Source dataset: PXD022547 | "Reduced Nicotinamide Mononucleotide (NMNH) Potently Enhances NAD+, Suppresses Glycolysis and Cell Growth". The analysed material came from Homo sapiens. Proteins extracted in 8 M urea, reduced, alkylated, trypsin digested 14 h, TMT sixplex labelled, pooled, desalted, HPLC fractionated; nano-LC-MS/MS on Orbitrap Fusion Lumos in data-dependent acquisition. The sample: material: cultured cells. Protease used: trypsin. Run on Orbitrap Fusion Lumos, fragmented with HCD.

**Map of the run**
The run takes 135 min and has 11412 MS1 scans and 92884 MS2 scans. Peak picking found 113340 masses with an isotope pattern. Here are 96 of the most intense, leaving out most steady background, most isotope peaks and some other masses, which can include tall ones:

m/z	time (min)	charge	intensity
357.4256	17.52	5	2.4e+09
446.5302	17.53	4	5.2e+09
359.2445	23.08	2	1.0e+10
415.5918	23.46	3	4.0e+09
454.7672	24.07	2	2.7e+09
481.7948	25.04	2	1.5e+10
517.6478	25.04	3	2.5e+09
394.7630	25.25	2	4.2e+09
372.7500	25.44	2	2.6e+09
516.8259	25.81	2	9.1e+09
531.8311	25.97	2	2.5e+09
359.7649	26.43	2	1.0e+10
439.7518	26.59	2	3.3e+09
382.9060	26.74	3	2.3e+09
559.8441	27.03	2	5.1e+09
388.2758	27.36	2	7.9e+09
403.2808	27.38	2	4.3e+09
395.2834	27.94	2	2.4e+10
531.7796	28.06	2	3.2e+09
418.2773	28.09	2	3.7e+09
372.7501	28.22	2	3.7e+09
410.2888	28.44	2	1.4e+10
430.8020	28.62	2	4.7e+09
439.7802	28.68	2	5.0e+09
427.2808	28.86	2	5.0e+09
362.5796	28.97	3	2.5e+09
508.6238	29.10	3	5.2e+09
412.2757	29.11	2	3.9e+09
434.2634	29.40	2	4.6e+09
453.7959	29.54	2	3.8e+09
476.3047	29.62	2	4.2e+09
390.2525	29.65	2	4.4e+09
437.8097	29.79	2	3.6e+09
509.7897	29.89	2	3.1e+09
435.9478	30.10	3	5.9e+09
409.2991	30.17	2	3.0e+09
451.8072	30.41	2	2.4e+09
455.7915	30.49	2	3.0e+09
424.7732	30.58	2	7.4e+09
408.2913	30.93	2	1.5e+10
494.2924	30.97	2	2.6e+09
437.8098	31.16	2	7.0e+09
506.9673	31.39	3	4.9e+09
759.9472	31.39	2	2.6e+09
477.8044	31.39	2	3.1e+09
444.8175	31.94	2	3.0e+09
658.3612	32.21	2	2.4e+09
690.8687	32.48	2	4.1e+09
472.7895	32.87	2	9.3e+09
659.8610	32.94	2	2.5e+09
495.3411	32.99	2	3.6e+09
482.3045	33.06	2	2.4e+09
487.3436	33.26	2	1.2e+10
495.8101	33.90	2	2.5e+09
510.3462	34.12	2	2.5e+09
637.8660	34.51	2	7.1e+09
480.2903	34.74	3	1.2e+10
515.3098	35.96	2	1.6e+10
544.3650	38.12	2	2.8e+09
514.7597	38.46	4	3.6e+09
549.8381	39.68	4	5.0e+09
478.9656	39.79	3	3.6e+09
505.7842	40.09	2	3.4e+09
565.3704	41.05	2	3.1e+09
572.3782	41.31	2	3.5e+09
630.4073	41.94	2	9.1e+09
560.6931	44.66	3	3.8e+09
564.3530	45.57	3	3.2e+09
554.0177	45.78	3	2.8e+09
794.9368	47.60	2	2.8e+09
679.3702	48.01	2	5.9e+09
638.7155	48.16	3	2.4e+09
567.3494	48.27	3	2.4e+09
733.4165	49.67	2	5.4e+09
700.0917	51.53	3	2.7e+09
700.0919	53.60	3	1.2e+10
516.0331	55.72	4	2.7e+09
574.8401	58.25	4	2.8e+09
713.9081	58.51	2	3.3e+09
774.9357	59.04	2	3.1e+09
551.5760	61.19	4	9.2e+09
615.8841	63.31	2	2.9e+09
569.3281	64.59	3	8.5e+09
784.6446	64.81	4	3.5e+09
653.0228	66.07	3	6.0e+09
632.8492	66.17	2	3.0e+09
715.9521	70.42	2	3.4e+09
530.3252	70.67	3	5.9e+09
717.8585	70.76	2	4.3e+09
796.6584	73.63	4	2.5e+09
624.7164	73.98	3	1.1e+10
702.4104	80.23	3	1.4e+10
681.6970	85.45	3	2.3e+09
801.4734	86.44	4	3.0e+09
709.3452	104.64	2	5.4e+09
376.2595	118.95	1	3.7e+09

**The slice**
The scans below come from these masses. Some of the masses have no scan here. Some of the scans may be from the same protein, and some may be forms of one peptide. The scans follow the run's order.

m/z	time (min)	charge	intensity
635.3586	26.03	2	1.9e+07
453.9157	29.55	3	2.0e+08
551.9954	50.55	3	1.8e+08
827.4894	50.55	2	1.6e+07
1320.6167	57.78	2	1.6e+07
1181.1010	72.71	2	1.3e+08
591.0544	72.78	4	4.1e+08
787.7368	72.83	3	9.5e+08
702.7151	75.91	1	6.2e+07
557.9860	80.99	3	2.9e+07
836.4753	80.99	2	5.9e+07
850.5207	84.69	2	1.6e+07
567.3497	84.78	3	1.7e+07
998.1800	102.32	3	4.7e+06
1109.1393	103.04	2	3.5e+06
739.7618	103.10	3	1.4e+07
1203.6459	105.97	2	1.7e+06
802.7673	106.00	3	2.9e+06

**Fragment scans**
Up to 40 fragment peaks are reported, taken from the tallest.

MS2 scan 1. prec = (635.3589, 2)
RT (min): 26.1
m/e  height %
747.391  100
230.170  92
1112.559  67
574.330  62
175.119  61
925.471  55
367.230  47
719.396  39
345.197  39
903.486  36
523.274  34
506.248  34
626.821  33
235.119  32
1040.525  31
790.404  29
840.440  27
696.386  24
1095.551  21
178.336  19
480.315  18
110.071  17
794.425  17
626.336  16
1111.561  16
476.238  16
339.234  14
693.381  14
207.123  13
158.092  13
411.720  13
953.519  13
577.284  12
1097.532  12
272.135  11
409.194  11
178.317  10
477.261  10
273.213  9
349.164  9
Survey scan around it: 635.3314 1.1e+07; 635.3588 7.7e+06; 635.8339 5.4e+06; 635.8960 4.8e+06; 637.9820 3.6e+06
Interpreted peaks: immonium H = 110.071, y1-NH3+ = 158.092, y1+ = 175.119, tag ion = 230.170, a1+ = 339.234, b1+ = 367.230, b6-H2O++ = 411.720, b7++ = 477.261, b2+ = 480.315, y6+ = 574.330, b4+ = 696.386, y8+ = 790.404, b6+ = 840.440, y9+ = 903.486, b7+ = 953.519
Candidate: [TMT6plex]-HITDSGLAAR (99%)
From: Tight junction protein ZO-3 (TJP3, O95049)
Probable co-eluting peptide: [TMT6plex]-DMTGLPHNR, 2+, precursor 635.33. Ions: b2+ = 476.238, y4+ = 523.274, b3+ = 577.284, y6+ = 693.381, b5+ = 747.391, y7+ = 794.425, y8+ = 925.471

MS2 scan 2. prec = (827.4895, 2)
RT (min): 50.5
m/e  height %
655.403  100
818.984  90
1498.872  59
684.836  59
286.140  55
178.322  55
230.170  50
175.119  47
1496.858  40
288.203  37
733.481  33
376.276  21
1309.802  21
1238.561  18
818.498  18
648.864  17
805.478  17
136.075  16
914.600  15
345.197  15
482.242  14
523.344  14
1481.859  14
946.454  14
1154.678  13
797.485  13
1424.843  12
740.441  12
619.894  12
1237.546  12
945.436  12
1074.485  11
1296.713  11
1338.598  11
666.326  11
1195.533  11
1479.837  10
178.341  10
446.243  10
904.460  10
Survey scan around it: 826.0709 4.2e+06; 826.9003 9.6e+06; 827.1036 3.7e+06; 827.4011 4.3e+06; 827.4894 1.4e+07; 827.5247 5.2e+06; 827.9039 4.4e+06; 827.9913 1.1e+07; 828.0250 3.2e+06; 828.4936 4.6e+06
Interpreted peaks: immonium Y = 136.075, tag ion = 230.170, b1+ = 345.197, y1+ = 376.276, b2+ = 446.243, y2+ = 523.344, y9++ = 655.403, b4+ = 666.326, y4+ = 733.481, p-H2O++ = 818.498, p-NH3++ = 818.984, b6-NH3+ = 904.460, y9+ = 1309.802
Candidate: [TMT6plex]-DTYGVRPLFK[TMT6plex] (98%)
From: Asparagine synthetase [glutamine-hydrolyzing] (ASNS, P08243)

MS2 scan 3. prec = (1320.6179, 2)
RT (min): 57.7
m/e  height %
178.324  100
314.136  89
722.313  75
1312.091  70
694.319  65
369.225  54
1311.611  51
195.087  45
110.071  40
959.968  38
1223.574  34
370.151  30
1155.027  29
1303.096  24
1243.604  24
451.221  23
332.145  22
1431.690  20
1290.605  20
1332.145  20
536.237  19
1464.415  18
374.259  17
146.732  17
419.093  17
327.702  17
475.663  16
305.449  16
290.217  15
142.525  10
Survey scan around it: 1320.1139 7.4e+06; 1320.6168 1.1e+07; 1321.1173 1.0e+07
Interpreted peaks: no assignments
Candidate: none found

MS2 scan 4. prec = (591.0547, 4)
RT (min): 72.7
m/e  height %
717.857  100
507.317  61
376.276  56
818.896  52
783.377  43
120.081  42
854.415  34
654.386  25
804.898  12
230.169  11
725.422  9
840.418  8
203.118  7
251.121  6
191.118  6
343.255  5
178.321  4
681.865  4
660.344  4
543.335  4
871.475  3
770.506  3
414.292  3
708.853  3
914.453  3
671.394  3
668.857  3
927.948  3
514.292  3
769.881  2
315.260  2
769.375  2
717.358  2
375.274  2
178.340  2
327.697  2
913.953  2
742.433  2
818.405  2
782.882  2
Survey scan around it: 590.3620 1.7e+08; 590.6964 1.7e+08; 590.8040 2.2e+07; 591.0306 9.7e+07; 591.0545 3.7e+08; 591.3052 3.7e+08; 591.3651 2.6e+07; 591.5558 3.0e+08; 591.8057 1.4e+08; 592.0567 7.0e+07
Interpreted peaks: immonium F = 120.081, tag ion = 230.169, a1+ = 315.260, y3++ = 327.697, b1+ = 343.255, y1+ = 376.276, b2+ = 414.292, y2+ = 507.317, b7++ = 514.292, b3+ = 543.335, y3+ = 654.386, b9++ = 660.344, b4+ = 671.394, b10-H2O++ = 708.853, b10++ = 717.857, y4+ = 725.422, b5+ = 742.433, b11++ = 783.377, b12++ = 818.896, b13++ = 854.415, b6+ = 871.475, b14++ = 927.948
Candidate: [TMT6plex]-LAEQAERYEDMAAFMK[TMT6plex] (99%)
From: 14-3-3 protein sigma (SFN, P31947)

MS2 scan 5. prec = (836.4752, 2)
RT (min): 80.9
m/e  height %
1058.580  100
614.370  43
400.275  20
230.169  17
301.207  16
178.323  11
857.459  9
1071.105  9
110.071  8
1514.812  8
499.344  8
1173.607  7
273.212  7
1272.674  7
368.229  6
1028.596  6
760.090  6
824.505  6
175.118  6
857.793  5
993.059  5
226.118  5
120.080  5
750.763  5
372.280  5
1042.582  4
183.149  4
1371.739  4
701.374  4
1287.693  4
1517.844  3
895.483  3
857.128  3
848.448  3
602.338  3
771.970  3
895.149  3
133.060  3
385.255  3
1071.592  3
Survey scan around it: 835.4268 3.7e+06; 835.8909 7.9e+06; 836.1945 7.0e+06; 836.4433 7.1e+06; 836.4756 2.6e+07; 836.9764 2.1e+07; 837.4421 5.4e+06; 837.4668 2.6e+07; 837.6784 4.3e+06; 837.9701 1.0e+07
Interpreted peaks: immonium F = 120.080, y1+ = 175.118, int. QP = 226.118, tag ion = 230.169, a1+ = 273.212, b1+ = 301.207, y3-NH3+ = 368.229, a2+ = 372.280, y3+ = 385.255, b2+ = 400.275, b3+ = 499.344, b4+ = 614.370, y6+ = 701.374, b6+ = 824.505, y7+ = 848.448, b8+ = 1028.596, y9+ = 1058.580, y10+ = 1173.607, y11+ = 1272.674, b10+ = 1287.693, y12+ = 1371.739
Candidate: [TMT6plex]-AVVDPLFGMQPIR (99%)
From: Asparagine synthetase [glutamine-hydrolyzing] (ASNS, P08243)

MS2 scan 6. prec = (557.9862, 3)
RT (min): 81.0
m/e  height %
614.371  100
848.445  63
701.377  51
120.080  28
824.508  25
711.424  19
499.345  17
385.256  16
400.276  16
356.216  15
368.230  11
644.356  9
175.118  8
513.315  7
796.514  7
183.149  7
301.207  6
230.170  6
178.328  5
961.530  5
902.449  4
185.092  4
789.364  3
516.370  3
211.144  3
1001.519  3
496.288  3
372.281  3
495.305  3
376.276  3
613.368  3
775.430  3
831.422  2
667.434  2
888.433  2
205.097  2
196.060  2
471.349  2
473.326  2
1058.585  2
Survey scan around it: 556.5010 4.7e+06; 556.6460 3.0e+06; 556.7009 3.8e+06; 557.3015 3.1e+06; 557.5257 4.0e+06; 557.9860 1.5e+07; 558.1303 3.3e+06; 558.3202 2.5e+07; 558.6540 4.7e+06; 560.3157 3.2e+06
Same neutral mass as scan 5, at another charge and at about the same time. Shared peaks include scan 5's b3+, b4+, b6+, y1+, y3+, y6+, y7+ and y9+.
Interpreted peaks: immonium F = 120.080, y1+ = 175.118, int. PL-CO = 183.149, int. FG = 205.097, int. PL = 211.144, tag ion = 230.170, b1+ = 301.207, y3-NH3+ = 368.230, a2+ = 372.281, y3+ = 385.256, b2+ = 400.276, a3+ = 471.349, y4-H2O+ = 495.305, y4-NH3+ = 496.288, b3+ = 499.345, y4+ = 513.315, b4+ = 614.371, y5+ = 644.356, y6+ = 701.377, b5+ = 711.424, a6+ = 796.514, b6+ = 824.508, y7-NH3+ = 831.422, y7+ = 848.445, y8+ = 961.530, y9+ = 1058.585
Candidate: [TMT6plex]-AVVDPLFGMQPIR (99%)
From: Asparagine synthetase [glutamine-hydrolyzing] (ASNS, P08243)

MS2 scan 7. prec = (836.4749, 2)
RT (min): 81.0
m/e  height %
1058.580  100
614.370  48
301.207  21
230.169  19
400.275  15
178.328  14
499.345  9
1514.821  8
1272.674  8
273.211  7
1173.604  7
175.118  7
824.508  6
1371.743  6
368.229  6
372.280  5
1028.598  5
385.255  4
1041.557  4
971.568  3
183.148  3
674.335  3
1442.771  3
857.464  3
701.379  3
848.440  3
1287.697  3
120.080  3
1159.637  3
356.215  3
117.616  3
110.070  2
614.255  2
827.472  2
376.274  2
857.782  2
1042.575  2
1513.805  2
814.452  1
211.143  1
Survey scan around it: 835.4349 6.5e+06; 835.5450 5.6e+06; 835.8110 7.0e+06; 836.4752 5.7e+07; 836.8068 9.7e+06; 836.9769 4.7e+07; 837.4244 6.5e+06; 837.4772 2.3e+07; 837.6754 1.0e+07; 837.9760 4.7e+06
Same precursor as scan 5 and at about the same time. Shared peaks include scan 5's y1+, y3+, y6+, y7+, y9+, y10+, y11+ and y12+.
Interpreted peaks: immonium F = 120.080, y1+ = 175.118, int. PL-CO = 183.148, int. PL = 211.143, tag ion = 230.169, a1+ = 273.211, b1+ = 301.207, y3-NH3+ = 368.229, a2+ = 372.280, y3+ = 385.255, b2+ = 400.275, b3+ = 499.345, b4+ = 614.370, int. PLFGMQ = 674.335, y6+ = 701.379, b6+ = 824.508, p-H2O++ = 827.472, y7+ = 848.440, b7+ = 971.568, b8+ = 1028.598, y9-NH3+ = 1041.557, y9+ = 1058.580, b9+ = 1159.637, y10+ = 1173.604, y11+ = 1272.674, b10+ = 1287.697, y12+ = 1371.743
Candidate: [TMT6plex]-AVVDPLFGMQPIR (99%)
From: Asparagine synthetase [glutamine-hydrolyzing] (ASNS, P08243)

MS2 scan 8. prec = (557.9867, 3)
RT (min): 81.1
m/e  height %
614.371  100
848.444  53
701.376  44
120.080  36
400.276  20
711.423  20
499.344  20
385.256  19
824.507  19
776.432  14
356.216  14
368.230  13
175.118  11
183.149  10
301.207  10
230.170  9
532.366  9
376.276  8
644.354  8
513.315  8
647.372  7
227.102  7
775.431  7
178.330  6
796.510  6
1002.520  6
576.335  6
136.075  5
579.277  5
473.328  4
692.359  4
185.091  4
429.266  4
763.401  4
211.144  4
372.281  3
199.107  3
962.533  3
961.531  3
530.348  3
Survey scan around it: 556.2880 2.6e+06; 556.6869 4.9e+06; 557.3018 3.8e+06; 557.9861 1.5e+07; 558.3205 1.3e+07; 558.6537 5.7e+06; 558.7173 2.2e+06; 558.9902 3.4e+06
The same precursor as scan 6 and at about the same time. The peaks in common include that scan's b6+, y1+, y3+, y4+, y5+, y6+, y7+ and y8+.
Interpreted peaks: immonium F = 120.080, y1+ = 175.118, int. PL-CO = 183.149, int. PL = 211.144, tag ion = 230.170, b1+ = 301.207, y3-NH3+ = 368.230, a2+ = 372.281, y3+ = 385.256, b2+ = 400.276, b3+ = 499.344, y4+ = 513.315, b4+ = 614.371, y5+ = 644.354, y6+ = 701.376, b5+ = 711.423, a6+ = 796.510, b6+ = 824.507, y7+ = 848.444, y8+ = 961.531, y8+ M+1 = 962.533
Candidate: [TMT6plex]-AVVDPLFGMQPIR (99%)
From: Asparagine synthetase [glutamine-hydrolyzing] (ASNS, P08243)

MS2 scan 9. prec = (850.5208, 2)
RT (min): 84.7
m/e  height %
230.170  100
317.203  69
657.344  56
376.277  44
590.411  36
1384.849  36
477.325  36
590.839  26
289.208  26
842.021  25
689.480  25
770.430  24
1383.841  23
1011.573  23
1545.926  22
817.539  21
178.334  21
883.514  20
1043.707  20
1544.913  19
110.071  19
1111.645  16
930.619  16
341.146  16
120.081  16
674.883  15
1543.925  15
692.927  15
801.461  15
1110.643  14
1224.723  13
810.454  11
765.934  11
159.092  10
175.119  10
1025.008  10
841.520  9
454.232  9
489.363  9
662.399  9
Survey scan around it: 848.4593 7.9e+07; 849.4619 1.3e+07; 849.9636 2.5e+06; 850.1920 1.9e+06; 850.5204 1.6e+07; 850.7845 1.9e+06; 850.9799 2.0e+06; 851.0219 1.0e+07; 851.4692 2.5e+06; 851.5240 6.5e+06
Interpreted peaks: tag ion = 230.170, a1+ = 289.208, b1+ = 317.203, int. PGAD = 341.146, y1+ = 376.277, int. PGADL = 454.232, y2+ = 477.325, y3+ = 590.411, b5+ = 657.344, y4+ = 689.480, b6+ = 770.430, y5+ = 817.539, p-H2O++ = 841.520, p-NH3++ = 842.021, b7+ = 883.514, y6+ = 930.619, b8+ = 1011.573, y7+ = 1043.707, b9+ = 1110.643, b9+ M+1 = 1111.645, y11+ = 1383.841, y11+ M+1 = 1384.849
Candidate: [TMT6plex]-SPGADLLQVLTK[TMT6plex] (99%)
From: Triokinase/FMN cyclase (TKFC, Q3LXA3)

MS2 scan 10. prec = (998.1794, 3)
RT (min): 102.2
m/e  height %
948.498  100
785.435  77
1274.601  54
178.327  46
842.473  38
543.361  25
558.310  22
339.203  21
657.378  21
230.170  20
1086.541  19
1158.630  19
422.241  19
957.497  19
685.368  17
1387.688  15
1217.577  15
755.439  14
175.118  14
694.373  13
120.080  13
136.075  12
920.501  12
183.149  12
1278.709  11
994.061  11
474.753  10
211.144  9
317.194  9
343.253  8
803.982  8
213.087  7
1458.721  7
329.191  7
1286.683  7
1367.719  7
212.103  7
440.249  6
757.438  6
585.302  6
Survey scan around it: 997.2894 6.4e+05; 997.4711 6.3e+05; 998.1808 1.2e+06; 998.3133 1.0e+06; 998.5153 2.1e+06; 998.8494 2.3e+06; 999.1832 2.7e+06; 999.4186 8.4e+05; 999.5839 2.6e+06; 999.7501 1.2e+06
Interpreted peaks: immonium F = 120.080, immonium Y = 136.075, y1+ = 175.118, int. PL-CO = 183.149, int. PL = 211.144, int. PD = 213.087, tag ion = 230.170, y3+ = 317.194, int. PLQ = 339.203, int. PLQT = 440.249, y5+ = 543.361, b3+ = 558.310, b4+ = 657.378, y7+ = 755.439, a5+ = 757.438, b5+ = 785.435, y8+ = 842.473, a6+ = 920.501, b6+ = 948.498, y9+ = 957.497, y10+ = 1086.541, b8+ = 1158.630, y11+ = 1217.577, y12+ = 1274.601, b9+ = 1286.683, y13+ = 1387.688, y14+ = 1458.721
Candidate: [TMT6plex]-EAQVQYPLQTFAIGMEDSPDLLAAR (99%)
From: Asparagine synthetase [glutamine-hydrolyzing] (ASNS, P08243)

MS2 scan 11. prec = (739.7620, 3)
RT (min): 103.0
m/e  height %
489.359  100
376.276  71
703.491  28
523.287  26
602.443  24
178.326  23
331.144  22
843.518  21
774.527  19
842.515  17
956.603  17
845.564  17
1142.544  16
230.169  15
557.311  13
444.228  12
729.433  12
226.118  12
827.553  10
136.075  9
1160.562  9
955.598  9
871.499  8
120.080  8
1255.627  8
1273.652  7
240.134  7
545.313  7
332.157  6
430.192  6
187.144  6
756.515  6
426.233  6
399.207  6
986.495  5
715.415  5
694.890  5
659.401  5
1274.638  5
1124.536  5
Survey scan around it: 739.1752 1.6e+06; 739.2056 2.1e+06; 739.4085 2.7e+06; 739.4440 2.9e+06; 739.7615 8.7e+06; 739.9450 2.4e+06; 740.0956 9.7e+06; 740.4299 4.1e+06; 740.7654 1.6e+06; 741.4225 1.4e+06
Interpreted peaks: tag ion = 230.169, b3+ = 331.144, y1+ = 376.276, b4+ = 444.228, y2+ = 489.359, b5+ = 557.311, y3+ = 602.443, y4+ = 703.491, y5-H2O+ = 756.515, y5+ = 774.527, y6-H2O+ = 827.553, y6+ = 845.564, b10+ = 986.495, b12-H2O+ = 1142.544, b12+ = 1160.562, b13-H2O+ = 1255.627, b13+ = 1273.652
Candidate: IGC[Carbamidomethyl]LLSGGLDSSLVAATLLK[TMT6plex] (99%)
From: Asparagine synthetase [glutamine-hydrolyzing] (ASNS, P08243)

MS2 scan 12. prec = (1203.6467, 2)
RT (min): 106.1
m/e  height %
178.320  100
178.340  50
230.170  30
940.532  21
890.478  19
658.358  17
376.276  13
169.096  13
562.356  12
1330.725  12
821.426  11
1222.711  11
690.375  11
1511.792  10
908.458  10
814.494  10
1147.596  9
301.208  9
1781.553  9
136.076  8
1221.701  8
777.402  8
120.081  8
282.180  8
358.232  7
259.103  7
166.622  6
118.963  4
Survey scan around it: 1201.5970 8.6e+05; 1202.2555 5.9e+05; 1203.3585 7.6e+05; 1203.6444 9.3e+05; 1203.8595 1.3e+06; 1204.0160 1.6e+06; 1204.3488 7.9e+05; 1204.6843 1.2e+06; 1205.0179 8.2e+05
Interpreted peaks: tag ion = 230.170, y1+ = 376.276, y2+ = 562.356, b4+ = 690.375, b5+ = 777.402, b6+ = 890.478, b8+ = 1147.596, y10+ = 1330.725
Candidate: [TMT6plex]-TMLDSLWAAGQELQAWK[TMT6plex] (90%)
From: Triokinase/FMN cyclase (TKFC, Q3LXA3)

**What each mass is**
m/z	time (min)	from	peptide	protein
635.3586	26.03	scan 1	[TMT6plex]-HITDSGLAAR	TJP3
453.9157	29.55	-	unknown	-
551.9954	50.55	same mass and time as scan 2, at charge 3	[TMT6plex]-DTYGVRPLFK[TMT6plex]	ASNS
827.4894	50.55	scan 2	[TMT6plex]-DTYGVRPLFK[TMT6plex]	ASNS
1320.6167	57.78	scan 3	unknown	-
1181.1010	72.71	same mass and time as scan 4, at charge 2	[TMT6plex]-LAEQAERYEDMAAFMK[TMT6plex]	SFN
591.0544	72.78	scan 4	[TMT6plex]-LAEQAERYEDMAAFMK[TMT6plex]	SFN
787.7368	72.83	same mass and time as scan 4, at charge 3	[TMT6plex]-LAEQAERYEDMAAFMK[TMT6plex]	SFN
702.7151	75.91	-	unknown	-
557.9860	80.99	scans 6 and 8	[TMT6plex]-AVVDPLFGMQPIR	ASNS
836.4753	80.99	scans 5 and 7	[TMT6plex]-AVVDPLFGMQPIR	ASNS
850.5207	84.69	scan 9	[TMT6plex]-SPGADLLQVLTK[TMT6plex]	TKFC
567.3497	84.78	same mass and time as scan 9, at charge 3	[TMT6plex]-SPGADLLQVLTK[TMT6plex]	TKFC
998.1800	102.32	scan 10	[TMT6plex]-EAQVQYPLQTFAIGMEDSPDLLAAR	ASNS
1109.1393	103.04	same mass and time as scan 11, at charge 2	IGC[Carbamidomethyl]LLSGGLDSSLVAATLLK[TMT6plex]	ASNS
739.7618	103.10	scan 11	IGC[Carbamidomethyl]LLSGGLDSSLVAATLLK[TMT6plex]	ASNS
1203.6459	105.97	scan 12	[TMT6plex]-TMLDSLWAAGQELQAWK[TMT6plex]	TKFC
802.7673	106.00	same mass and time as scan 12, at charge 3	[TMT6plex]-TMLDSLWAAGQELQAWK[TMT6plex]	TKFC

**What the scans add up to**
- Scans 2, 5, 6, 7, 8, 10 and 11: 4 peptides of Asparagine synthetase [glutamine-hydrolyzing] (ASNS, P08243). These scans cover residues 51-63, 138-147, 253-272 and 276-300 of its 561 residues.
- Scans 9 and 12: 2 peptides of Triokinase/FMN cyclase (TKFC, Q3LXA3). These scans cover residues 494-522 of its 575 residues.